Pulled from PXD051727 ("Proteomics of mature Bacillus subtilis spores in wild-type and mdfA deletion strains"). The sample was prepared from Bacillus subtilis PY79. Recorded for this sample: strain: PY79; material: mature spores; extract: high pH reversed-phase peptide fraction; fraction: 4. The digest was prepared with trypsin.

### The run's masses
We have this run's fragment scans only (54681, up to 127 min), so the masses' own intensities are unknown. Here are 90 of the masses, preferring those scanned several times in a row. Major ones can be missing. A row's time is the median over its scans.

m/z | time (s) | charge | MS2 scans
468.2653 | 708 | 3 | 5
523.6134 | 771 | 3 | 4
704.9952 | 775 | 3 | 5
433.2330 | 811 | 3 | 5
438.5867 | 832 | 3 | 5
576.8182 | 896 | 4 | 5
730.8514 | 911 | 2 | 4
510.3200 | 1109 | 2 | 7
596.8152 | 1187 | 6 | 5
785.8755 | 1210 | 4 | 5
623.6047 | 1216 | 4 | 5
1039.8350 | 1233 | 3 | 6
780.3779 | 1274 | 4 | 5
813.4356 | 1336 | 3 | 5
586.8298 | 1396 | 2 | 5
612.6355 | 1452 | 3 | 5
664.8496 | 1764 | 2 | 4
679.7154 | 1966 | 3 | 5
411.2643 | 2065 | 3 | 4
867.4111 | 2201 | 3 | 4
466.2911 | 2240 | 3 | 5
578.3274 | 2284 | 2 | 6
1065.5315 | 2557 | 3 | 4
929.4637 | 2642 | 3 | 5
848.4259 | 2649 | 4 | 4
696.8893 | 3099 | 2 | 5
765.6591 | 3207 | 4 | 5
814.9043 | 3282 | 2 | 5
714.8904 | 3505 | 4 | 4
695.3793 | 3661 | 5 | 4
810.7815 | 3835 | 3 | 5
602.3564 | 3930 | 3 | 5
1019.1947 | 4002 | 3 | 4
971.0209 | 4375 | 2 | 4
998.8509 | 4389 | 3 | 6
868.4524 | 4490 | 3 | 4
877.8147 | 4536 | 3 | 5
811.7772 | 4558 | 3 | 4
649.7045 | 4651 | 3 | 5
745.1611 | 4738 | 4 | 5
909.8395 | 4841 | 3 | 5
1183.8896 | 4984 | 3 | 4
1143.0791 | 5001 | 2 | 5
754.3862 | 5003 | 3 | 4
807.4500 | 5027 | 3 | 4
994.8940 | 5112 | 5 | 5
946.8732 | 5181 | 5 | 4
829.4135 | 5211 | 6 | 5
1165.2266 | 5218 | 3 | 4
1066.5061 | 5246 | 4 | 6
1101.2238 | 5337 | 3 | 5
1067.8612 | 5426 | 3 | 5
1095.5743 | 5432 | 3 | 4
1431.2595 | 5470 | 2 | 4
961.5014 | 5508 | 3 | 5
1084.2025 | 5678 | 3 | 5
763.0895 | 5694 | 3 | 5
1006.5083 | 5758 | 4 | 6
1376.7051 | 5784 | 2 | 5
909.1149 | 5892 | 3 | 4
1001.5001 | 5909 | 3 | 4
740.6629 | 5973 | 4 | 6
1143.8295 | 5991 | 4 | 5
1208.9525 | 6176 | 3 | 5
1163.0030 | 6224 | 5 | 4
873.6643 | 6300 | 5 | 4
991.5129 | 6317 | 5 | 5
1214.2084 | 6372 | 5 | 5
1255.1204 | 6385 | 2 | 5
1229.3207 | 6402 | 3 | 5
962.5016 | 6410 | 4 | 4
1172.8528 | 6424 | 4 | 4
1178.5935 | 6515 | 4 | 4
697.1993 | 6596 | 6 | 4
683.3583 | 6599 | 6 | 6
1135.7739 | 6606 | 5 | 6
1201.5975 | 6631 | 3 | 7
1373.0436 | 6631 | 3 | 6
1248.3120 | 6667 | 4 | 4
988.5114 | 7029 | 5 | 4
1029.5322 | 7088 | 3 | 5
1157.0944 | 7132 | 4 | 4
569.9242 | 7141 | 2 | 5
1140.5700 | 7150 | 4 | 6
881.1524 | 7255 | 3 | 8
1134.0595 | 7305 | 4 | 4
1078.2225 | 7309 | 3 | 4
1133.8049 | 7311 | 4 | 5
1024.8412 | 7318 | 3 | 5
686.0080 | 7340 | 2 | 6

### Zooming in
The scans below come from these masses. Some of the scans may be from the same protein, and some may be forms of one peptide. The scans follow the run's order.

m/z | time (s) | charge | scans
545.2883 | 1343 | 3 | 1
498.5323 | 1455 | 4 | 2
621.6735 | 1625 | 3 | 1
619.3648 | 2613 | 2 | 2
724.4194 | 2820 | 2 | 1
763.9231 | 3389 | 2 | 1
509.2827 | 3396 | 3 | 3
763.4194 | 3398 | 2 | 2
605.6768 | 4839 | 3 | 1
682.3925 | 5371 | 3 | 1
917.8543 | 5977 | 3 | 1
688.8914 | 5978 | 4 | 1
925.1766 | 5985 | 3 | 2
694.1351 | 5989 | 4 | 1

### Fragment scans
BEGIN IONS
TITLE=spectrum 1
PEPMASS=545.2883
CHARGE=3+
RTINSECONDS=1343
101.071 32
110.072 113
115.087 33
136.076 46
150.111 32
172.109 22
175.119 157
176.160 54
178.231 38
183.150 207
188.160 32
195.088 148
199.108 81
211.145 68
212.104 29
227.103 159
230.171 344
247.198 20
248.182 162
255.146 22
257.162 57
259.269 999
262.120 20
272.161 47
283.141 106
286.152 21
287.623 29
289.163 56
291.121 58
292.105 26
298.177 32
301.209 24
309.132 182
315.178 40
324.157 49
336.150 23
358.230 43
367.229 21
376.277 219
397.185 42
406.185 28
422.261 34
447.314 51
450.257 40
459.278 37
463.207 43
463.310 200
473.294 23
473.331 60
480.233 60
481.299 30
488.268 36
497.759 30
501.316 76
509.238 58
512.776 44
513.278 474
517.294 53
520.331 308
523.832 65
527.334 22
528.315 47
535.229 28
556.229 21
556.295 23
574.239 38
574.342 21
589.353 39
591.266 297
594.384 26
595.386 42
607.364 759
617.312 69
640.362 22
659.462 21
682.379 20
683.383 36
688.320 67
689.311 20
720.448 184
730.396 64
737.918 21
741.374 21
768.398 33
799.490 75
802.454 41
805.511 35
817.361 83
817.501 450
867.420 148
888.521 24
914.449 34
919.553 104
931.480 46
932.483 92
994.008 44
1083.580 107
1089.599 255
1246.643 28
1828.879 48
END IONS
Peak assignments:
m/z 376.277: y1 +K[TMT6plex]
m/z 463.310: y2 +S
m/z 520.331: y3 +G
m/z 607.364: y4 +S
m/z 720.448: y5 +L
m/z 817.501: y6 +P
m/z 195.088: b2 +GH
m/z 309.132: b3 +N
m/z 406.185: b4 +P
m/z 463.207: b5 +G
m/z 591.266: b6 +Q
m/z 688.320: b7 +P
m/z 817.361: b8 +E
m/z 589.353: y4-H2O
m/z 799.490: y6-H2O
m/z 291.121: b3-H2O
m/z 292.105: b3-NH3
m/z 574.239: b6-NH3
m/z 287.623: b6-NH3++
m/z 336.150: b7-NH3++
m/z 283.141: PGQ internal
m/z 298.177: PLS internal
m/z 324.157: PEP internal
m/z 397.185: NPGQ internal
m/z 509.238: PGQPE internal
m/z 101.071: Q immonium
m/z 110.072: H immonium
m/z 230.171: cleaved tag
Proposed peptide: GHNPGQPEPLSGSK[TMT6plex]
Est. probability: 0.99
From: Small, acid-soluble spore protein P (sspP, P71032)

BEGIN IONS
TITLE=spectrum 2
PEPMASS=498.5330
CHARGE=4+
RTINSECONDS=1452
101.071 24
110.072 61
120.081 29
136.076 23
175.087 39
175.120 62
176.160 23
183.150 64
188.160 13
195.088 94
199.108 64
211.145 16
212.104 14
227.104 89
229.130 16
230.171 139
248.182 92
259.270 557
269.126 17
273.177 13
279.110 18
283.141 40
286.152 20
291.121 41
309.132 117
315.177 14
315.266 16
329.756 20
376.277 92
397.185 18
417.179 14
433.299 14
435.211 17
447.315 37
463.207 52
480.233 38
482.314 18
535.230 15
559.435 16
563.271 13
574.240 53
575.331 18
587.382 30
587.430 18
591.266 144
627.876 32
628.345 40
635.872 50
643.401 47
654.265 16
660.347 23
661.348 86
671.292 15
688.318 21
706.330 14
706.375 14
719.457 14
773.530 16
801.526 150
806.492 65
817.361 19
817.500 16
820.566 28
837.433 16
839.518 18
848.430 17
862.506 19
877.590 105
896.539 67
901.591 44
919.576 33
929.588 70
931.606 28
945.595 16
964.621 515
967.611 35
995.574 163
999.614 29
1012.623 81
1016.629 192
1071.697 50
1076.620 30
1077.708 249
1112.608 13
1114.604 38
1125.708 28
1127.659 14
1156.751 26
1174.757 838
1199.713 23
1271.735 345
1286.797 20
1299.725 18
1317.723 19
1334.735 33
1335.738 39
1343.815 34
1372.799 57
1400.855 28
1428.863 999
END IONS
Compared with scan 1, the neutral mass is about 357.26 Da heavier. Shared peaks include scan 1's b2, b3, b5, b6, b7, b8 and y1. Moved by the same mass: that scan's y2 to 820.566 (y3 here), y3 to 877.590 (y4 here), y4 to 964.621 (y5 here), y5 to 1077.708 (y6 here), y6 to 1174.757 (y7 here).
Peak assignments:
m/z 376.277: y1 +K[TMT6plex]
m/z 820.566: y3 +SK[TMT6plex]
m/z 877.590: y4 +G
m/z 964.621: y5 +S
m/z 1077.708: y6 +L
m/z 1174.757: y7 +P
m/z 1400.855: y9 +PE
m/z 195.088: b2 +GH
m/z 309.132: b3 +N
m/z 463.207: b5 +PG
m/z 591.266: b6 +Q
m/z 688.318: b7 +P
m/z 817.361: b8 +E
m/z 1156.751: y7-H2O
m/z 643.401: y8-H2O++
m/z 291.121: b3-H2O
m/z 574.240: b6-NH3
m/z 671.292: b7-NH3
m/z 435.211: a5
m/z 563.271: a6
m/z 269.126: NPG internal
m/z 283.141: PGQ internal
m/z 397.185: NPGQ internal
m/z 101.071: Q immonium
m/z 110.072: H immonium
m/z 230.171: cleaved tag
Proposed peptide: GHNPGQPEPLSGSK[TMT6plex]K[TMT6plex]
Est. probability: 0.99
From: Small, acid-soluble spore protein P (sspP, P71032)

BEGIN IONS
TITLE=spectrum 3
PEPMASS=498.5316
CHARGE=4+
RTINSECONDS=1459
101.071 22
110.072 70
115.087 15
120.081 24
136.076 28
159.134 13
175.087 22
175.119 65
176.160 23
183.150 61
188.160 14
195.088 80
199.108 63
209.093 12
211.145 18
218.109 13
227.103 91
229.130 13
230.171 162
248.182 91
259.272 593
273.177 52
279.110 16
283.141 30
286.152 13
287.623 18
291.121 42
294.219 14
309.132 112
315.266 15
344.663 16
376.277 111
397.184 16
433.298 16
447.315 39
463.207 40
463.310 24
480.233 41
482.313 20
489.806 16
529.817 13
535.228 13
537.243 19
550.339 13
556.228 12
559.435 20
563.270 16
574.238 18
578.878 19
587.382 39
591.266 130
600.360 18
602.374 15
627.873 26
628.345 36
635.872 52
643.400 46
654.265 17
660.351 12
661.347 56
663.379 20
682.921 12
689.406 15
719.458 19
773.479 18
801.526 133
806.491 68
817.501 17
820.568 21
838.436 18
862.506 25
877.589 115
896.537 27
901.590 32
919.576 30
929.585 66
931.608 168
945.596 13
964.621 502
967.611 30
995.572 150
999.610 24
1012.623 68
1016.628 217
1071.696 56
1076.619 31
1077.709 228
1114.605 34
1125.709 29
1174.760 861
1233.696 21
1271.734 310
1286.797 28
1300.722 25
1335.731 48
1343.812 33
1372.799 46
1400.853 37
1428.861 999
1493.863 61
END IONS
Same precursor as scan 2 and at about the same time. Shared peaks include scan 2's b6, y1, y3, y4, y5, y6, y7 and y9.
Peak assignments:
m/z 376.277: y1 +K[TMT6plex]
m/z 820.568: y3 +SK[TMT6plex]
m/z 877.589: y4 +G
m/z 964.621: y5 +S
m/z 1077.709: y6 +L
m/z 1174.760: y7 +P
m/z 1400.853: y9 +PE
m/z 195.088: b2 +GH
m/z 309.132: b3 +N
m/z 463.207: b5 +PG
m/z 591.266: b6 +Q
m/z 344.663: b7++ +P
m/z 578.878: y7-H2O++
m/z 643.400: y8-H2O++
m/z 291.121: b3-H2O
m/z 574.238: b6-NH3
m/z 287.623: b6-NH3++
m/z 563.270: a6
m/z 283.141: PGQ internal
m/z 397.184: NPGQ internal
m/z 101.071: Q immonium
m/z 110.072: H immonium
m/z 230.171: cleaved tag
Proposed peptide: GHNPGQPEPLSGSK[TMT6plex]K[TMT6plex]
Est. probability: 0.99
From: Small, acid-soluble spore protein P (sspP, P71032)

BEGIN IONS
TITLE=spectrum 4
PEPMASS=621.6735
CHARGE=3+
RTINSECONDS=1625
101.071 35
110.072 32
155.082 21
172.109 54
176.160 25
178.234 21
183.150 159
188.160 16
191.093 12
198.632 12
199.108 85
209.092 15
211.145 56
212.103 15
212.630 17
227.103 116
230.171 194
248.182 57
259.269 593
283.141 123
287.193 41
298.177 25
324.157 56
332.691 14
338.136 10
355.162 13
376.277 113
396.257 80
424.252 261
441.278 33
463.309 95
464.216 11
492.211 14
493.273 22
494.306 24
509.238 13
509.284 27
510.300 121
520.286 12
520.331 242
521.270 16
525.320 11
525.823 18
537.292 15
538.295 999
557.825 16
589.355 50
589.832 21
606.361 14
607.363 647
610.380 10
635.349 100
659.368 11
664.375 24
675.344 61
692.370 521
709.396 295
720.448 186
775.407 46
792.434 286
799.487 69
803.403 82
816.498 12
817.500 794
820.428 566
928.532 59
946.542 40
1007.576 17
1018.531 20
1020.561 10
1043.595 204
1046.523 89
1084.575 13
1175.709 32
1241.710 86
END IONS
Against scan 1, the neutral mass is about 229.16 Da heavier. Recurring here: scan 1's y1, y2, y3, y4, y5 and y6. Shifted by that mass: scan 1's b2 to 424.252, b3 to 538.295, b4 to 635.349, b5 to 692.370, b6 to 820.428.
Peak assignments:
m/z 376.277: y1 +K[TMT6plex]
m/z 463.309: y2 +S
m/z 520.331: y3 +G
m/z 607.363: y4 +S
m/z 720.448: y5 +L
m/z 817.500: y6 +P
m/z 946.542: y7 +E
m/z 1043.595: y8 +P
m/z 287.193: b1 +[TMT6plex]-G
m/z 424.252: b2 +H
m/z 212.630: b2++
m/z 538.295: b3 +N
m/z 635.349: b4 +P
m/z 692.370: b5 +G
m/z 820.428: b6 +Q
m/z 1046.523: b8 +PE
m/z 589.355: y4-H2O
m/z 799.487: y6-H2O
m/z 928.532: y7-H2O
m/z 520.286: b3-H2O
m/z 521.270: b3-NH3
m/z 675.344: b5-NH3
m/z 803.403: b6-NH3
m/z 396.257: a2
m/z 510.300: a3
m/z 664.375: a5
m/z 792.434: a6
m/z 1018.531: a8
m/z 155.082: PG internal
m/z 183.150: PL-CO internal
m/z 199.108: PE-CO internal
m/z 209.092: PE-H2O internal
m/z 211.145: PL internal
m/z 212.103: NP internal
m/z 227.103: PE internal
m/z 283.141: PGQ internal
m/z 298.177: PLS internal
m/z 324.157: PEP internal
m/z 355.162: QPE internal
m/z 509.238: PGQPE internal
m/z 101.071: Q immonium
m/z 110.072: H immonium
m/z 230.171: cleaved tag
Proposed peptide: [TMT6plex]-GHNPGQPEPLSGSK[TMT6plex]
Est. probability: 0.99
From: Small, acid-soluble spore protein P (sspP, P71032)

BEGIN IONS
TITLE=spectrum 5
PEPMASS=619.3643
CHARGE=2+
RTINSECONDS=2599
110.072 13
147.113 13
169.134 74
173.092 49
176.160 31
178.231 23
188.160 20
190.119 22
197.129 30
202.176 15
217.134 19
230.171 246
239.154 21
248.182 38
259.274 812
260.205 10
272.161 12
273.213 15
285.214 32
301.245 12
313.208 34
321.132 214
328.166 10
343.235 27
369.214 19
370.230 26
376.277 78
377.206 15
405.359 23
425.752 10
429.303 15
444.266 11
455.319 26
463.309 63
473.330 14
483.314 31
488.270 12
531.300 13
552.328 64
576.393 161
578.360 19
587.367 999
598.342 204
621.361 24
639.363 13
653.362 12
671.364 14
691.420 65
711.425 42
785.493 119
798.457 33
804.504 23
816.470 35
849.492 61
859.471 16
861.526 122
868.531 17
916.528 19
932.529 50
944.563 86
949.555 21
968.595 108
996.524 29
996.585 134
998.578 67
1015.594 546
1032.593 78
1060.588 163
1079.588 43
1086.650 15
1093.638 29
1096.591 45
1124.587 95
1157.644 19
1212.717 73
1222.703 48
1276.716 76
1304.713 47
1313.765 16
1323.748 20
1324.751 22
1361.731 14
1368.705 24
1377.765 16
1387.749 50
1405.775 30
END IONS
Peak assignments:
m/z 376.277: y1 +K[TMT6plex]
m/z 463.309: y2 +S
m/z 576.393: y3 +L
m/z 691.420: y4 +D
m/z 804.504: y5 +L
m/z 861.526: y6 +G
m/z 377.206: b1 +[TMT6plex]-M[Oxidation]
m/z 370.230: b2-CH4SO
m/z 483.314: b3-CH4SO
m/z 598.342: b4-CH4SO
m/z 711.425: b5-CH4SO
m/z 798.457: b6-CH4SO
m/z 587.367: prec-CH4SO++
m/z 230.171: cleaved tag
Proposed peptide: [TMT6plex]-M[Oxidation]GLDLSK[TMT6plex]
Est. probability: 0.90
From: Fructose-1,6-bisphosphatase class 2 (glpX, Q03224)

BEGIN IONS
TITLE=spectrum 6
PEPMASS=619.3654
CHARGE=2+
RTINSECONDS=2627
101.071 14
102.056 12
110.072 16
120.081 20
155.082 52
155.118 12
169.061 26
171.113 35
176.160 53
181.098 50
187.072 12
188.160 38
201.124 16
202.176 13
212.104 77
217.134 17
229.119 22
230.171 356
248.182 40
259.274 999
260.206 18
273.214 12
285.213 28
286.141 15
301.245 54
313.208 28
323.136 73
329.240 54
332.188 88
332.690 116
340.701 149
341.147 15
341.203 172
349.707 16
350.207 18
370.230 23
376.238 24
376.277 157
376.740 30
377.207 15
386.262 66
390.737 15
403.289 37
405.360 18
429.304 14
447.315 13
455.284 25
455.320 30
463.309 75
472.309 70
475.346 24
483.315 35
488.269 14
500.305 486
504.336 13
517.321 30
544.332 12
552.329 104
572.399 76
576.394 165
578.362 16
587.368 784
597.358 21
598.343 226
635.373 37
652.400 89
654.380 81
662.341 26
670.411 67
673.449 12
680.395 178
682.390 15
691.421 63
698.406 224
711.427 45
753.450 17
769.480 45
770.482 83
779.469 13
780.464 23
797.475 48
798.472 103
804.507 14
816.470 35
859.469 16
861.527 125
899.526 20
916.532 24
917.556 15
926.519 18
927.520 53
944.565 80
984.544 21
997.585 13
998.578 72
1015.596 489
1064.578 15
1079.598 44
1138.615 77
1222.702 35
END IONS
Same precursor as scan 5 and at about the same time. Recurring here: scan 5's b1, y1, y2, y3, y4, y5 and y6.
Peak assignments:
m/z 376.277: y1 +K[TMT6plex]
m/z 463.309: y2 +S
m/z 576.394: y3 +L
m/z 691.421: y4 +D
m/z 804.507: y5 +L
m/z 861.527: y6 +G
m/z 377.207: b1 +[TMT6plex]-M[Oxidation]
m/z 662.341: b4 +GLD
m/z 370.230: b2-CH4SO
m/z 483.315: b3-CH4SO
m/z 598.343: b4-CH4SO
m/z 711.427: b5-CH4SO
m/z 587.368: prec-CH4SO++
m/z 230.171: cleaved tag
Proposed peptide: [TMT6plex]-M[Oxidation]GLDLSK[TMT6plex]
Est. probability: 0.90
From: Fructose-1,6-bisphosphatase class 2 (glpX, Q03224)

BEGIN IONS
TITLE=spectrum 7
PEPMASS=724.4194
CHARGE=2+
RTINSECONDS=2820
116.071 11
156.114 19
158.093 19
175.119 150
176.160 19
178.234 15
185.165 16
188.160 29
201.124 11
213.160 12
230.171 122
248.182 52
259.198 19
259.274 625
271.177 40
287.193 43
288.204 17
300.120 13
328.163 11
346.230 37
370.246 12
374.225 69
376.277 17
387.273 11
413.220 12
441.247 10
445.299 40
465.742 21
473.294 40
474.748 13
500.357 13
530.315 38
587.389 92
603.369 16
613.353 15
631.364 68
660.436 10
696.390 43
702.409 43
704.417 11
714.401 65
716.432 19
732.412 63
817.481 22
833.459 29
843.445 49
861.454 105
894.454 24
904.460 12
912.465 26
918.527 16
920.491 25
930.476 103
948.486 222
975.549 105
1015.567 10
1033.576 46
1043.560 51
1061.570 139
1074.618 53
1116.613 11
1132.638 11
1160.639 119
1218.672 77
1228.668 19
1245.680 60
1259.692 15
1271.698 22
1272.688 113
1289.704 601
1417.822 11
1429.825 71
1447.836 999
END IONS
Peak assignments:
m/z 175.119: y1 +R
m/z 288.204: y2 +I
m/z 387.273: y3 +V
m/z 500.357: y4 +L
m/z 587.389: y5 +S
m/z 716.432: y6 +E
m/z 817.481: y7 +T
m/z 918.527: y8 +T
m/z 975.549: y9 +G
m/z 1074.618: y10 +V
m/z 287.193: b1 +[TMT6plex]-G
m/z 374.225: b2 +S
m/z 473.294: b3 +V
m/z 530.315: b4 +G
m/z 631.364: b5 +T
m/z 732.412: b6 +T
m/z 861.454: b7 +E
m/z 948.486: b8 +S
m/z 1061.570: b9 +L
m/z 1160.639: b10 +V
m/z 158.093: y1-NH3
m/z 271.177: y2-NH3
m/z 370.246: y3-NH3
m/z 613.353: b5-H2O
m/z 714.401: b6-H2O
m/z 843.445: b7-H2O
m/z 930.476: b8-H2O
m/z 1043.560: b9-H2O
m/z 259.198: a1
m/z 346.230: a2
m/z 445.299: a3
m/z 603.369: a5
m/z 704.417: a6
m/z 833.459: a7
m/z 920.491: a8
m/z 1033.576: a9
m/z 1132.638: a10
m/z 1447.836: prec
m/z 230.171: cleaved tag
Proposed peptide: [TMT6plex]-GSVGTTESLVIR
Est. probability: 0.99
From: Fructose-1,6-bisphosphatase class 2 (glpX, Q03224)

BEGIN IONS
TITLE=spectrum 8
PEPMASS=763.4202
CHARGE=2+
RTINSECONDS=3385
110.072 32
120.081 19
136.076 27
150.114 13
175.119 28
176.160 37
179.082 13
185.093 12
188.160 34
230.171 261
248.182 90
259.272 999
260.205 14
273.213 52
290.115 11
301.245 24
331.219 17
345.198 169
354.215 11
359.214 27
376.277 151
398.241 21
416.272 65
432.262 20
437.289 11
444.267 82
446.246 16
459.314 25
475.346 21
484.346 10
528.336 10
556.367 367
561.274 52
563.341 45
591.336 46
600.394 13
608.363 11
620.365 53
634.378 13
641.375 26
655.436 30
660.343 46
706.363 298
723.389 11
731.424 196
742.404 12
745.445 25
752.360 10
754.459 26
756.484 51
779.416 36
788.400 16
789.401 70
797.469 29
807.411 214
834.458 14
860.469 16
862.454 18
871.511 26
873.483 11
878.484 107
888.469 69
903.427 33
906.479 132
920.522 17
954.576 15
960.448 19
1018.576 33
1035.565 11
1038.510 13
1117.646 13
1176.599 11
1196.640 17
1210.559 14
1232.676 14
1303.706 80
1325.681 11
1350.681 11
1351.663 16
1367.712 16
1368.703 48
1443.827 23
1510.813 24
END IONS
Peak assignments:
m/z 376.277: y1 +K[TMT6plex]
m/z 620.365: y3 +PM[Oxidation]
m/z 345.198: b1 +[TMT6plex]-D
m/z 444.267: b2 +V
m/z 591.336: b3 +F
m/z 706.363: b4 +D
m/z 807.411: b5 +T
m/z 906.479: b6 +V
m/z 459.314: y2-CH4SO
m/z 556.367: y3-CH4SO
m/z 655.436: y4-CH4SO
m/z 756.484: y5-CH4SO
m/z 871.511: y6-CH4SO
m/z 1018.576: y7-CH4SO
m/z 1117.646: y8-CH4SO
m/z 789.401: b5-H2O
m/z 888.469: b6-H2O
m/z 416.272: a2
m/z 563.341: a3
m/z 779.416: a5
m/z 878.484: a6
m/z 731.424: prec-CH4SO++
m/z 120.081: F immonium
m/z 230.171: cleaved tag
Proposed peptide: [TMT6plex]-DVFDTVPM[Oxidation]K[TMT6plex]
Est. probability: 0.99
From: Fructose-1,6-bisphosphatase class 2 (glpX, Q03224)

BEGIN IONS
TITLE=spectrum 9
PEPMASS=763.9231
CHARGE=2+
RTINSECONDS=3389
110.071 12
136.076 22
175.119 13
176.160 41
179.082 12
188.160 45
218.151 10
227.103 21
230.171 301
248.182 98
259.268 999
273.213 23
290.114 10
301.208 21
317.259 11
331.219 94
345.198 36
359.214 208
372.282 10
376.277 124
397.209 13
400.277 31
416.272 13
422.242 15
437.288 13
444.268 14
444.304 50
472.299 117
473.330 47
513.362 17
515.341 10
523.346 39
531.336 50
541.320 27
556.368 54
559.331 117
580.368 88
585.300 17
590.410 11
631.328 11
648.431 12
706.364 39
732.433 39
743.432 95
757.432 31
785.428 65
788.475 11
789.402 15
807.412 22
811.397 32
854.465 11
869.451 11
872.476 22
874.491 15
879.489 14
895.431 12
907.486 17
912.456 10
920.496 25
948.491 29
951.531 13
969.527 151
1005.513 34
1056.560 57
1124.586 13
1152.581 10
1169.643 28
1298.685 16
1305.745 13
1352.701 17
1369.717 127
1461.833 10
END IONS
Peak assignments:
m/z 376.277: y1 +K[TMT6plex]
m/z 345.198: b1 +[TMT6plex]-D
m/z 444.268: b2 +V
m/z 706.364: b4 +FD
m/z 807.412: b5 +T
m/z 556.368: y3-CH4SO
m/z 789.402: b5-H2O
m/z 416.272: a2
m/z 230.171: cleaved tag
Proposed peptide: [TMT6plex]-DVFDTVPM[Oxidation]K[TMT6plex] with an M+1 precursor
Est. probability: 0.55
From: Fructose-1,6-bisphosphatase class 2 (glpX, Q03224), if the peptide is right

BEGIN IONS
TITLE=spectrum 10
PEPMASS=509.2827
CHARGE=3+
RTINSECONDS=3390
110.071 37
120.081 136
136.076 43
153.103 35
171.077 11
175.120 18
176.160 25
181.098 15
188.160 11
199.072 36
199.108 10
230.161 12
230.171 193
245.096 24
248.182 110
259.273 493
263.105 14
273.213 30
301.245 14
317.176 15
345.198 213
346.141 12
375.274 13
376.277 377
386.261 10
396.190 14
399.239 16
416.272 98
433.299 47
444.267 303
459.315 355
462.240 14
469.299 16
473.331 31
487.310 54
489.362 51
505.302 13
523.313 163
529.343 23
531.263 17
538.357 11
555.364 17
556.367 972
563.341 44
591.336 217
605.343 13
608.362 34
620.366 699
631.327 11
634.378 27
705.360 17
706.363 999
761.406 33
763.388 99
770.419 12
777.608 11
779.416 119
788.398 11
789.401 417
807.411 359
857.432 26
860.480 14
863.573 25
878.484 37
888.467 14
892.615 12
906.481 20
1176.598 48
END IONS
Same neutral mass as scan 8, in a different charge state and at about the same time. Shared peaks include that scan's b1, b2, b3, b4, b5, b6, y1 and y3.
Peak assignments:
m/z 376.277: y1 +K[TMT6plex]
m/z 523.313: y2 +M[Oxidation]
m/z 620.366: y3 +P
m/z 345.198: b1 +[TMT6plex]-D
m/z 444.267: b2 +V
m/z 591.336: b3 +F
m/z 706.363: b4 +D
m/z 807.411: b5 +T
m/z 906.481: b6 +V
m/z 459.315: y2-CH4SO
m/z 505.302: y2-H2O
m/z 556.367: y3-CH4SO
m/z 789.401: b5-H2O
m/z 888.467: b6-H2O
m/z 416.272: a2
m/z 563.341: a3
m/z 779.416: a5
m/z 878.484: a6
m/z 245.096: PM[Oxidation] internal
m/z 263.105: FD internal
m/z 120.081: F immonium
m/z 230.171: cleaved tag
Proposed peptide: [TMT6plex]-DVFDTVPM[Oxidation]K[TMT6plex]
Est. probability: 0.99
From: Fructose-1,6-bisphosphatase class 2 (glpX, Q03224)

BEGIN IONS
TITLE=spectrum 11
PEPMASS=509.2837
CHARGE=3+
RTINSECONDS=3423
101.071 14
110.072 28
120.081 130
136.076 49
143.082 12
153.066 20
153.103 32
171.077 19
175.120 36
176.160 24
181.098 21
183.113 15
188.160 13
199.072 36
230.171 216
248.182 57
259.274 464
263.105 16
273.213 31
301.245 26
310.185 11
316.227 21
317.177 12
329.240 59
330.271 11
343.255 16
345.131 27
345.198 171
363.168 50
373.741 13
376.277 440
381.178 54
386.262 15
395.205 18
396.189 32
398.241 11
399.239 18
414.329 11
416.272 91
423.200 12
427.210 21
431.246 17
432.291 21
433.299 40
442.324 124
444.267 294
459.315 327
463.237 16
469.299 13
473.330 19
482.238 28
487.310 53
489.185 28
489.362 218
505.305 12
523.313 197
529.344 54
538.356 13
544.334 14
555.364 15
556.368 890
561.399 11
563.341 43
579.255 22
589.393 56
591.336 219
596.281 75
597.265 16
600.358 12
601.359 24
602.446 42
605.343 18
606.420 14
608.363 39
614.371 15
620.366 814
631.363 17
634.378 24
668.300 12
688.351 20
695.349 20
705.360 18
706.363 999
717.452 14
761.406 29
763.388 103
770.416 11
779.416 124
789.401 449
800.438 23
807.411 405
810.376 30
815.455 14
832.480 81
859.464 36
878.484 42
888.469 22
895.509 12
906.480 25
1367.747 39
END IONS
Same precursor as scan 10. Shared peaks include that scan's b2, b3, b4, b5, b6, y1, y2 and y3.
Peak assignments:
m/z 376.277: y1 +K[TMT6plex]
m/z 523.313: y2 +M[Oxidation]
m/z 620.366: y3 +P
m/z 345.198: b1 +[TMT6plex]-D
m/z 444.267: b2 +V
m/z 591.336: b3 +F
m/z 706.363: b4 +D
m/z 807.411: b5 +T
m/z 906.480: b6 +V
m/z 459.315: y2-CH4SO
m/z 505.305: y2-H2O
m/z 556.368: y3-CH4SO
m/z 688.351: b4-H2O
m/z 789.401: b5-H2O
m/z 888.469: b6-H2O
m/z 416.272: a2
m/z 563.341: a3
m/z 779.416: a5
m/z 878.484: a6
m/z 263.105: FD internal
m/z 120.081: F immonium
m/z 230.171: cleaved tag
Proposed peptide: [TMT6plex]-DVFDTVPM[Oxidation]K[TMT6plex]
Est. probability: 0.99
From: Fructose-1,6-bisphosphatase class 2 (glpX, Q03224)

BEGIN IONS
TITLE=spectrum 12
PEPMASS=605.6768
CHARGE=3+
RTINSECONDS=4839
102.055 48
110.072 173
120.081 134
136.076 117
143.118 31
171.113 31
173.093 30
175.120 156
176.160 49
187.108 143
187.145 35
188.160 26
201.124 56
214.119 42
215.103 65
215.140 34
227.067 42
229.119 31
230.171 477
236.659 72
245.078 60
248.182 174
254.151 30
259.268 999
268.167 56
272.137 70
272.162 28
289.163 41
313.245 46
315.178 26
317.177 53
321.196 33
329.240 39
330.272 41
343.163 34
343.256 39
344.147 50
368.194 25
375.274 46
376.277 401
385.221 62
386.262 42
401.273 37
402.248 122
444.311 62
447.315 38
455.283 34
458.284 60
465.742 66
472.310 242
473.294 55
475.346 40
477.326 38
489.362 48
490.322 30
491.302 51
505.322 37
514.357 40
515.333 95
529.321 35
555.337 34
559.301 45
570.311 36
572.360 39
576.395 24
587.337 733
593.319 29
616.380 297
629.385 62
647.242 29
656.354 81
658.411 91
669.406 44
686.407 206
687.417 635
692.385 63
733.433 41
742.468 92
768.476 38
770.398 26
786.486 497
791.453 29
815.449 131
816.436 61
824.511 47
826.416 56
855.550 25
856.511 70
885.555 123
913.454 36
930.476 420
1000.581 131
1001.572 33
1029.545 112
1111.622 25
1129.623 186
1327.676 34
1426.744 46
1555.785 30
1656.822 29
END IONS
Peak assignments:
m/z 175.120: y1 +R
m/z 289.163: y2 +N
m/z 402.248: y3 +L
m/z 515.333: y4 +I
m/z 616.380: y5 +T
m/z 687.417: y6 +A
m/z 786.486: y7 +V
m/z 885.555: y8 +V
m/z 1000.581: y9 +D
m/z 1129.623: y10 +E
m/z 472.310: b2 +NK[TMT6plex]
m/z 236.659: b2++
m/z 587.337: b3 +D
m/z 686.407: b4 +V
m/z 815.449: b5 +E
m/z 930.476: b6 +D
m/z 465.742: b6++
m/z 1029.545: b7 +V
m/z 272.137: y2-NH3
m/z 385.221: y3-NH3
m/z 669.406: y6-H2O
m/z 768.476: y7-H2O
m/z 1111.622: y10-H2O
m/z 455.283: b2-NH3
m/z 570.311: b3-NH3
m/z 913.454: b6-NH3
m/z 444.311: a2
m/z 658.411: a4
m/z 143.118: VA-CO internal
m/z 171.113: VA internal
m/z 173.093: AT internal
m/z 187.108: DV-CO internal
m/z 187.145: TI-CO internal
m/z 201.124: VE-CO internal
m/z 215.103: DV internal
m/z 215.140: TI internal
m/z 227.067: ED-H2O internal
m/z 229.119: VE internal
m/z 245.078: ED internal
m/z 254.151: VAT-H2O internal
m/z 272.162: VAT internal
m/z 344.147: DVE internal
m/z 473.294: K[TMT6plex]D internal
m/z 572.360: K[TMT6plex]DV internal
m/z 102.055: E immonium
m/z 230.171: cleaved tag
Proposed peptide: NK[TMT6plex]DVEDVVATILNR
Est. probability: 0.99
From: Fructose-1,6-bisphosphatase class 2 (glpX, Q03224)

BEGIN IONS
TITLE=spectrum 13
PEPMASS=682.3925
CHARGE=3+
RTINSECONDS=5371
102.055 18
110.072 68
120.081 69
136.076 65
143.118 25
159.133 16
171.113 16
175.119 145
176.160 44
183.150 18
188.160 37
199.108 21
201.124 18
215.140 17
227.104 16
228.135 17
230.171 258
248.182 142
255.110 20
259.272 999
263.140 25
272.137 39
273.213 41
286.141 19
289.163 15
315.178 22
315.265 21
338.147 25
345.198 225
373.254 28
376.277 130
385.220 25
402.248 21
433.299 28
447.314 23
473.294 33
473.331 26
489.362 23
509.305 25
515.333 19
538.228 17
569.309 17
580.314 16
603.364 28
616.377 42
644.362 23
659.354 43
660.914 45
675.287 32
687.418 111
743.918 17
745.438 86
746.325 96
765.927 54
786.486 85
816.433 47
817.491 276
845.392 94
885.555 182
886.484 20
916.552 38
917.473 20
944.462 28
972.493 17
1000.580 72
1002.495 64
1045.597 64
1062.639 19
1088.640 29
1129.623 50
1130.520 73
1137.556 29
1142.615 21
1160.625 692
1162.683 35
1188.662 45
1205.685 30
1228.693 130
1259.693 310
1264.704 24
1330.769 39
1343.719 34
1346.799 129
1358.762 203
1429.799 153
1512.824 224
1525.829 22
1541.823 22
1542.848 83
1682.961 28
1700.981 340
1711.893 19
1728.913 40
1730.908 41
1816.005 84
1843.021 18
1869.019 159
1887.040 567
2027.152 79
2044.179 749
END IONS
Against scan 12, the neutral mass is about 230.15 Da heavier. Shared peaks include that scan's y3, y4, y5, y6, y7, y8, y9 and y10. Moved by the same mass: that scan's b3 to 817.491, b4 to 916.552, b5 to 1045.597, b6 to 1160.625, b7 to 1259.693.
Peak assignments:
m/z 175.119: y1 +R
m/z 289.163: y2 +N
m/z 402.248: y3 +L
m/z 515.333: y4 +I
m/z 616.377: y5 +T
m/z 687.418: y6 +A
m/z 786.486: y7 +V
m/z 885.555: y8 +V
m/z 1000.580: y9 +D
m/z 1129.623: y10 +E
m/z 1228.693: y11 +V
m/z 1343.719: y12 +D
m/z 1700.981: y13 +K[TMT6plex]
m/z 345.198: b1 +[TMT6plex]-N[Deamidated]
m/z 817.491: b3 +K[TMT6plex]D
m/z 916.552: b4 +V
m/z 1045.597: b5 +E
m/z 1160.625: b6 +D
m/z 1259.693: b7 +V
m/z 1358.762: b8 +V
m/z 1429.799: b9 +A
m/z 765.927: b10++ +T
m/z 272.137: y2-NH3
m/z 385.220: y3-NH3
m/z 1682.961: y13-H2O
m/z 1142.615: b6-H2O
m/z 1512.824: b10-H2O
m/z 1330.769: a8
m/z 102.055: E immonium
m/z 230.171: cleaved tag
Proposed peptide: [TMT6plex]-N[Deamidated]K[TMT6plex]DVEDVVATILNR
Est. probability: 0.99
From: Fructose-1,6-bisphosphatase class 2 (glpX, Q03224)

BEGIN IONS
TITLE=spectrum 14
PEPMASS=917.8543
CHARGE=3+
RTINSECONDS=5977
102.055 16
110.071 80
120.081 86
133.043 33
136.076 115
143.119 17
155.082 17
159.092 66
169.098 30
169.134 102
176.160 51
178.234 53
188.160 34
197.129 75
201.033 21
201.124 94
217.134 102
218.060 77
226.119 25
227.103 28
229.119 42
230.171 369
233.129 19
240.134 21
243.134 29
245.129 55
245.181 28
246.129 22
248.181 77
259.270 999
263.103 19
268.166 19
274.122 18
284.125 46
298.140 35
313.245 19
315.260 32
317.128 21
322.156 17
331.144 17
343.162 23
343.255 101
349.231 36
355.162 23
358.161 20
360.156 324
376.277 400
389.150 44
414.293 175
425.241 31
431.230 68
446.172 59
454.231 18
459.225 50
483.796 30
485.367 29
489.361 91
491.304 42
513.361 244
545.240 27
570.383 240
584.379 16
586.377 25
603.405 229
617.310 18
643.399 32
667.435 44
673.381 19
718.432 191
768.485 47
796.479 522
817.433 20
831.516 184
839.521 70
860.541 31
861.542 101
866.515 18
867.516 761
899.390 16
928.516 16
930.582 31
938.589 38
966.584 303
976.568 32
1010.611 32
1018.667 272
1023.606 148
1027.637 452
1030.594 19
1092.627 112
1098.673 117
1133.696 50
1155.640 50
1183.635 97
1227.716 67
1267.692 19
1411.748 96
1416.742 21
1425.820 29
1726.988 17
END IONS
Peak assignments:
m/z 376.277: y1 +K[TMT6plex]
m/z 489.361: y2 +L
m/z 245.181: y2++
m/z 603.405: y3 +N
m/z 718.432: y4 +D
m/z 831.516: y5 +I
m/z 930.582: y6 +V
m/z 1027.637: y7 +P
m/z 1098.673: y8 +A
m/z 1227.716: y9 +E
m/z 343.255: b1 +[TMT6plex]-I
m/z 414.293: b2 +A
m/z 513.361: b3 +V
m/z 570.383: b4 +G
m/z 667.435: b5 +P
m/z 796.479: b6 +E
m/z 867.516: b7 +A
m/z 966.584: b8 +V
m/z 1023.606: b9 +G
m/z 1183.635: b10 +C[Carbamidomethyl]
m/z 1411.748: b12 +ID
m/z 586.377: y3-NH3
m/z 1010.611: y7-NH3
m/z 315.260: a1
m/z 485.367: a3
m/z 768.485: a6
m/z 839.521: a7
m/z 938.589: a8
m/z 1155.640: a10
m/z 155.082: GP internal
m/z 169.098: AP internal
m/z 169.134: PV-CO internal
m/z 197.129: PV internal
m/z 201.124: ID-CO internal
m/z 218.060: GC[Carbamidomethyl] internal
m/z 227.103: PE internal
m/z 229.119: ID internal
m/z 243.134: IE internal
m/z 246.129: C[Carbamidomethyl]I-CO internal
m/z 268.166: APV internal
m/z 274.122: C[Carbamidomethyl]I internal
m/z 284.125: GPE internal
m/z 298.140: PEA internal
m/z 317.128: VGC[Carbamidomethyl] internal
m/z 331.144: GC[Carbamidomethyl]I internal
m/z 343.162: IDN internal
m/z 355.162: GPEA internal
m/z 358.161: DIE internal
m/z 389.150: C[Carbamidomethyl]ID internal
m/z 425.241: PVID internal
m/z 446.172: GC[Carbamidomethyl]ID internal
m/z 454.231: PEAVG internal
m/z 102.055: E immonium
m/z 133.043: C(cam) immonium
m/z 230.171: cleaved tag
Proposed peptide: [TMT6plex]-IAVGPEAVGC[Carbamidomethyl]IDIEAPVIDNLK[TMT6plex]
Est. probability: 0.99
From: Fructose-1,6-bisphosphatase class 2 (glpX, Q03224)

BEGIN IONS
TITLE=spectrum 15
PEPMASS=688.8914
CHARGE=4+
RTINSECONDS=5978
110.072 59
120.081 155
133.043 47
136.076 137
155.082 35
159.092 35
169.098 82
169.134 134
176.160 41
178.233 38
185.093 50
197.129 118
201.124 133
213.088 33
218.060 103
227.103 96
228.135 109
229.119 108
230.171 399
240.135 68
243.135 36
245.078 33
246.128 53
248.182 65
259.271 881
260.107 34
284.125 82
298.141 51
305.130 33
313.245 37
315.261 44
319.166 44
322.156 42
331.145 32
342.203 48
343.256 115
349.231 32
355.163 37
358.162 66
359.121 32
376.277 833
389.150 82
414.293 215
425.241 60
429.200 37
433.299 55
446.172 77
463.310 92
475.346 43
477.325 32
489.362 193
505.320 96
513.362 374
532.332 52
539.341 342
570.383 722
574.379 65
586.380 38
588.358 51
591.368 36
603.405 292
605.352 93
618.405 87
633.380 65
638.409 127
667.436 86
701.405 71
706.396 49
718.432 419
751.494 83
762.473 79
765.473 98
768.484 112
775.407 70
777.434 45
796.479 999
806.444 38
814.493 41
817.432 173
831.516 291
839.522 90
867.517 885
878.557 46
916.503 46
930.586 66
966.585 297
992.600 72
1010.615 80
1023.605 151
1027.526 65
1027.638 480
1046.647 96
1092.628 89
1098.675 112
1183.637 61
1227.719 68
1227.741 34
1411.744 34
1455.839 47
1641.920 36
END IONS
Peak assignments:
m/z 376.277: y1 +K[TMT6plex]
m/z 489.362: y2 +L
m/z 603.405: y3 +N
m/z 718.432: y4 +D
m/z 831.516: y5 +I
m/z 930.586: y6 +V
m/z 1027.638: y7 +P
m/z 1098.675: y8 +A
m/z 1227.719: y9 +E
m/z 1455.839: y11 +DI
m/z 343.256: b1 +[TMT6plex]-I
m/z 414.293: b2 +A
m/z 513.362: b3 +V
m/z 570.383: b4 +G
m/z 667.436: b5 +P
m/z 796.479: b6 +E
m/z 867.517: b7 +A
m/z 966.585: b8 +V
m/z 1023.605: b9 +G
m/z 1183.637: b10 +C[Carbamidomethyl]
m/z 1411.744: b12 +ID
m/z 586.380: y3-NH3
m/z 701.405: y4-NH3
m/z 814.493: y5-NH3
m/z 1010.615: y7-NH3
m/z 505.320: y7-H2O++
m/z 605.352: y9-H2O++
m/z 315.261: a1
m/z 768.484: a6
m/z 839.522: a7
m/z 155.082: GP internal
m/z 169.098: AP internal
m/z 169.134: PV-CO internal
m/z 197.129: PV internal
m/z 201.124: ID-CO internal
m/z 218.060: GC[Carbamidomethyl] internal
m/z 227.103: PE internal
m/z 228.135: NL internal
m/z 229.119: ID internal
m/z 243.135: IE internal
m/z 284.125: GPE internal
m/z 298.141: PEA internal
m/z 331.145: GC[Carbamidomethyl]I internal
m/z 342.203: IDI internal
m/z 355.163: GPEA internal
m/z 358.162: DIE internal
m/z 389.150: C[Carbamidomethyl]ID internal
m/z 425.241: PVID internal
m/z 429.200: DIEA internal
m/z 446.172: GC[Carbamidomethyl]ID internal
m/z 133.043: C(cam) immonium
m/z 230.171: cleaved tag
Proposed peptide: [TMT6plex]-IAVGPEAVGC[Carbamidomethyl]IDIEAPVIDNLK[TMT6plex] with an M+1 precursor
Est. probability: 0.99
From: Fructose-1,6-bisphosphatase class 2 (glpX, Q03224)

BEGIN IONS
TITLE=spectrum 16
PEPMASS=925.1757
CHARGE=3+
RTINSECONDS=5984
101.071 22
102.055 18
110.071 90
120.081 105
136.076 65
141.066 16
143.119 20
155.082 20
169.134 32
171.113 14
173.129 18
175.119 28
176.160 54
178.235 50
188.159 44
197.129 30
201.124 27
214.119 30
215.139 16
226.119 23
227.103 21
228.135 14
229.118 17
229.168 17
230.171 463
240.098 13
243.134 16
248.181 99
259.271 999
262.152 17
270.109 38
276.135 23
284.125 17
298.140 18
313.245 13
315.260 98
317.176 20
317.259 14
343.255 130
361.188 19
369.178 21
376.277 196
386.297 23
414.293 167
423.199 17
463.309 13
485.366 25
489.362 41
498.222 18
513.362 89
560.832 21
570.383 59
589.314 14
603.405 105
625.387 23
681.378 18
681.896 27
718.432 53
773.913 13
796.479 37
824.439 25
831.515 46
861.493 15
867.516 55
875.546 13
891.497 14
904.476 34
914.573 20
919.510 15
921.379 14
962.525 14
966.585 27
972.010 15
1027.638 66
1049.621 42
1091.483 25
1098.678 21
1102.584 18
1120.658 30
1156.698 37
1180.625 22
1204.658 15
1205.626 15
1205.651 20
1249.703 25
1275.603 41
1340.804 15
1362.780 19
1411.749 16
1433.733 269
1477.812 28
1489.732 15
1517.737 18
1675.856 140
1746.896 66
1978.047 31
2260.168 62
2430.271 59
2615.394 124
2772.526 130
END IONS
Compared with scan 14, this peptide measures about 21.96 Da heavier. Shared peaks include scan 14's b12, y1, y2, y3, y4, y5, y7 and y8. Shifted by that mass: scan 14's y9 to 1249.703.
Peak assignments:
m/z 376.277: y1 +K[TMT6plex]
m/z 489.362: y2 +L
m/z 603.405: y3 +N
m/z 718.432: y4 +D
m/z 831.515: y5 +I
m/z 1027.638: y7 +PV
m/z 1098.678: y8 +A
m/z 1249.703: y9 +E[Cation:Na]
m/z 1362.780: y10 +I
m/z 681.896: y10++
m/z 1477.812: y11 +D
m/z 904.476: y14++ +GC[Carbamidomethyl]I
m/z 1978.047: y16 +AV
m/z 1102.584: y18++ +PE
m/z 1180.625: y20++ +VG
m/z 343.255: b1 +[TMT6plex]-I
m/z 414.293: b2 +A
m/z 513.362: b3 +V
m/z 570.383: b4 +G
m/z 796.479: b6 +PE
m/z 867.516: b7 +A
m/z 966.585: b8 +V
m/z 1411.749: b12
m/z 1675.856: b14 +IE[Cation:Na]
m/z 1746.896: b15 +A
m/z 315.260: a1
m/z 386.297: a2
m/z 485.366: a3
m/z 919.510: prec-NH3+++
m/z 228.135: AVG internal
m/z 284.125: GPE internal
m/z 298.140: PEA internal
m/z 102.055: E immonium
m/z 230.171: cleaved tag
Proposed peptide: [TMT6plex]-IAVGPEAVGC[Carbamidomethyl]IDIEAPVIDNLK[TMT6plex] with a sodium ion in place of a proton (+21.982 Da); the site is not settled
Est. probability: 0.90
From: Fructose-1,6-bisphosphatase class 2 (glpX, Q03224)

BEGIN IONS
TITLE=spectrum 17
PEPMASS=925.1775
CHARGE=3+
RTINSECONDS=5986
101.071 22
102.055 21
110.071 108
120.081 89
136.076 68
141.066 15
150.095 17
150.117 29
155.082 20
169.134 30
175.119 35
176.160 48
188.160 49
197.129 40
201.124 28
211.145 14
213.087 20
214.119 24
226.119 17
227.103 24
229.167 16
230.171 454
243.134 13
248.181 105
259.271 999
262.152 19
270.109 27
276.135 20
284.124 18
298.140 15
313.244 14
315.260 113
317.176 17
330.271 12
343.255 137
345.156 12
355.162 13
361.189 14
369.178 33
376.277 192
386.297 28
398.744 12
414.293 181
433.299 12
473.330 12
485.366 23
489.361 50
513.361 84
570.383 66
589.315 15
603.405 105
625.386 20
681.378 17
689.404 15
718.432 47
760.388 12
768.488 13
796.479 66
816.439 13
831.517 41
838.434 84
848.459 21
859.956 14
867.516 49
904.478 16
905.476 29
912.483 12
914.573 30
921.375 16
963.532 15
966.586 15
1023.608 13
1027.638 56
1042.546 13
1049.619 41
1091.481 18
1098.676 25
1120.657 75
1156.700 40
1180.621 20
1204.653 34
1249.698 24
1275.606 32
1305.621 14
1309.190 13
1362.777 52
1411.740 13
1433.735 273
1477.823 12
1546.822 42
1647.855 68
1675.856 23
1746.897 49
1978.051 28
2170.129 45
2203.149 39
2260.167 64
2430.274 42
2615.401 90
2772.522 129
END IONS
The same precursor as scan 16 and at about the same time. A modification may sit on another residue here, which would move the fragments between the two sites. Recurring here: scan 16's y4, y5, y7, y8, y11, y14++, y16 and y20++.
Peak assignments:
m/z 376.277: y1 +K[TMT6plex]
m/z 489.361: y2 +L
m/z 603.405: y3 +N
m/z 718.432: y4 +D
m/z 831.517: y5 +I
m/z 1027.638: y7 +PV
m/z 1098.676: y8 +A
m/z 1477.823: y11 +D[Cation:Na]IE
m/z 904.478: y14++ +GC[Carbamidomethyl]I
m/z 1978.051: y16 +AV
m/z 1180.621: y20++
m/z 343.255: b1 +[TMT6plex]-I
m/z 414.293: b2 +A
m/z 513.361: b3 +V
m/z 570.383: b4 +G
m/z 796.479: b6 +PE
m/z 867.516: b7 +A
m/z 966.586: b8 +V
m/z 1023.608: b9 +G
m/z 1433.735: b12 +C[Carbamidomethyl]ID[Cation:Na]
m/z 1546.822: b13 +I
m/z 1675.856: b14 +E
m/z 1746.897: b15 +A
m/z 315.260: a1
m/z 386.297: a2
m/z 485.366: a3
m/z 768.488: a6
m/z 1647.855: a14
m/z 284.124: GPE internal
m/z 298.140: PEA internal
m/z 355.162: GPEA internal
m/z 102.055: E immonium
m/z 230.171: cleaved tag
Proposed peptide: [TMT6plex]-IAVGPEAVGC[Carbamidomethyl]IDIEAPVIDNLK[TMT6plex] with a sodium ion in place of a proton (+21.982 Da) (unlocalised)
Est. probability: 0.90
From: Fructose-1,6-bisphosphatase class 2 (glpX, Q03224)

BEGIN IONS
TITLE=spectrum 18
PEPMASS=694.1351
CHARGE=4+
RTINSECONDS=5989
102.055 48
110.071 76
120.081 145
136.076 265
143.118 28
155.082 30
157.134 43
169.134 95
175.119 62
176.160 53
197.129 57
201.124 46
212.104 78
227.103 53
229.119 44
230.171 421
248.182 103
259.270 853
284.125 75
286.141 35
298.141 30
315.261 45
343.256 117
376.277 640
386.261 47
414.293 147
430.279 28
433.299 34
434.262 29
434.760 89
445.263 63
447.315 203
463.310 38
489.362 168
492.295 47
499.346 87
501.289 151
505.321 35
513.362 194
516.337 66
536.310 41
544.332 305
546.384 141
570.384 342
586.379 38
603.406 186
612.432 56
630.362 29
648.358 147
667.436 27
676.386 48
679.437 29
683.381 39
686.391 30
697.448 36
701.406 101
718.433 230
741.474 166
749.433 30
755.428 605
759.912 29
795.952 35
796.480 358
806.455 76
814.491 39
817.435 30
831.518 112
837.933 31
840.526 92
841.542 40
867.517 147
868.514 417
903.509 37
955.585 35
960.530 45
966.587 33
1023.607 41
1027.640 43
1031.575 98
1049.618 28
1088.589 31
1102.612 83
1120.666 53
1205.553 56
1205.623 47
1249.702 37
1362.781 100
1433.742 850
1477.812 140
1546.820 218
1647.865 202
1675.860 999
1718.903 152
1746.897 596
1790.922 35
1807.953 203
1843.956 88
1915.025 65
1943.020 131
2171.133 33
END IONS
The same neutral mass as scan 17, in a different charge state and at about the same time. Shared peaks include scan 17's b15, y1, y2, y3, y4, y5, y7 and y11.
Peak assignments:
m/z 376.277: y1 +K[TMT6plex]
m/z 489.362: y2 +L
m/z 603.406: y3 +N
m/z 718.433: y4 +D
m/z 831.518: y5 +I
m/z 1027.640: y7 +PV
m/z 1477.812: y11
m/z 795.952: y12++ +I
m/z 1807.953: y14 +GC[Carbamidomethyl]
m/z 343.256: b1 +[TMT6plex]-I
m/z 414.293: b2 +A
m/z 513.362: b3 +V
m/z 570.384: b4 +G
m/z 667.436: b5 +P
m/z 796.480: b6 +E
m/z 867.517: b7 +A
m/z 966.587: b8 +V
m/z 1023.607: b9 +G
m/z 1433.742: b12 +C[Carbamidomethyl]ID[Cation:Na]
m/z 1546.820: b13 +I
m/z 1675.860: b14 +E
m/z 1746.897: b15 +A
m/z 1843.956: b16 +P
m/z 1943.020: b17 +V
m/z 2171.133: b19 +ID
m/z 586.379: y3-NH3
m/z 701.406: y4-NH3
m/z 814.491: y5-NH3
m/z 505.321: y7-H2O++
m/z 1790.922: y14-NH3
m/z 315.261: a1
m/z 1647.865: a14
m/z 1718.903: a15
m/z 1915.025: a17
m/z 155.082: GP internal
m/z 169.134: PV-CO internal
m/z 197.129: PV internal
m/z 201.124: ID-CO internal
m/z 227.103: PE internal
m/z 229.119: ID internal
m/z 284.125: GPE internal
m/z 298.141: PEA internal
m/z 102.055: E immonium
m/z 230.171: cleaved tag
Proposed peptide: [TMT6plex]-IAVGPEAVGC[Carbamidomethyl]IDIEAPVIDNLK[TMT6plex] with a sodium ion in place of a proton (+21.982 Da); the site is not settled
Est. probability: 0.90
From: Fructose-1,6-bisphosphatase class 2 (glpX, Q03224)

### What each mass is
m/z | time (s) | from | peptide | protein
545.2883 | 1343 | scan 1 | GHNPGQPEPLSGSK[TMT6plex] | sspP
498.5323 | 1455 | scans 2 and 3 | GHNPGQPEPLSGSK[TMT6plex]K[TMT6plex] | sspP
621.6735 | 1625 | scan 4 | [TMT6plex]-GHNPGQPEPLSGSK[TMT6plex] | sspP
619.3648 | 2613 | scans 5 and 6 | [TMT6plex]-M[Oxidation]GLDLSK[TMT6plex] | glpX
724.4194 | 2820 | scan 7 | [TMT6plex]-GSVGTTESLVIR | glpX
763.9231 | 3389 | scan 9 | [TMT6plex]-DVFDTVPM[Oxidation]K[TMT6plex] with an M+1 precursor (uncertain) | glpX, if the peptide is right
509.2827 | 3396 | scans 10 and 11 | [TMT6plex]-DVFDTVPM[Oxidation]K[TMT6plex] | glpX
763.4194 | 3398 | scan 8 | [TMT6plex]-DVFDTVPM[Oxidation]K[TMT6plex] | glpX
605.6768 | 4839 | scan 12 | NK[TMT6plex]DVEDVVATILNR | glpX
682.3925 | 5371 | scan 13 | [TMT6plex]-N[Deamidated]K[TMT6plex]DVEDVVATILNR | glpX
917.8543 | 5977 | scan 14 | [TMT6plex]-IAVGPEAVGC[Carbamidomethyl]IDIEAPVIDNLK[TMT6plex] | glpX
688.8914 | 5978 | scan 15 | [TMT6plex]-IAVGPEAVGC[Carbamidomethyl]IDIEAPVIDNLK[TMT6plex] with an M+1 precursor | glpX
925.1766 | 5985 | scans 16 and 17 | [TMT6plex]-IAVGPEAVGC[Carbamidomethyl]IDIEAPVIDNLK[TMT6plex] plus a sodium ion in place of a proton (+21.982 Da), site not determined | glpX
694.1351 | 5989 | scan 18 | [TMT6plex]-IAVGPEAVGC[Carbamidomethyl]IDIEAPVIDNLK[TMT6plex] with a sodium ion in place of a proton (+21.982 Da); the site is not settled | glpX

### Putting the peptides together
- Scans 1, 2, 3 and 4: 2 peptides of Small, acid-soluble spore protein P (sspP, P71032). These scans cover residues 17-31 of its 48 residues.
- Scans 5, 6, 7, 8, 10, 11, 12, 13, 14, 15, 16, 17 and 18: 5 peptides of Fructose-1,6-bisphosphatase class 2 (glpX, Q03224). These scans cover residues 42-50, 123-144, 151-164, 246-252 and 285-296 of its 321 residues. Scan 9 may belong here too.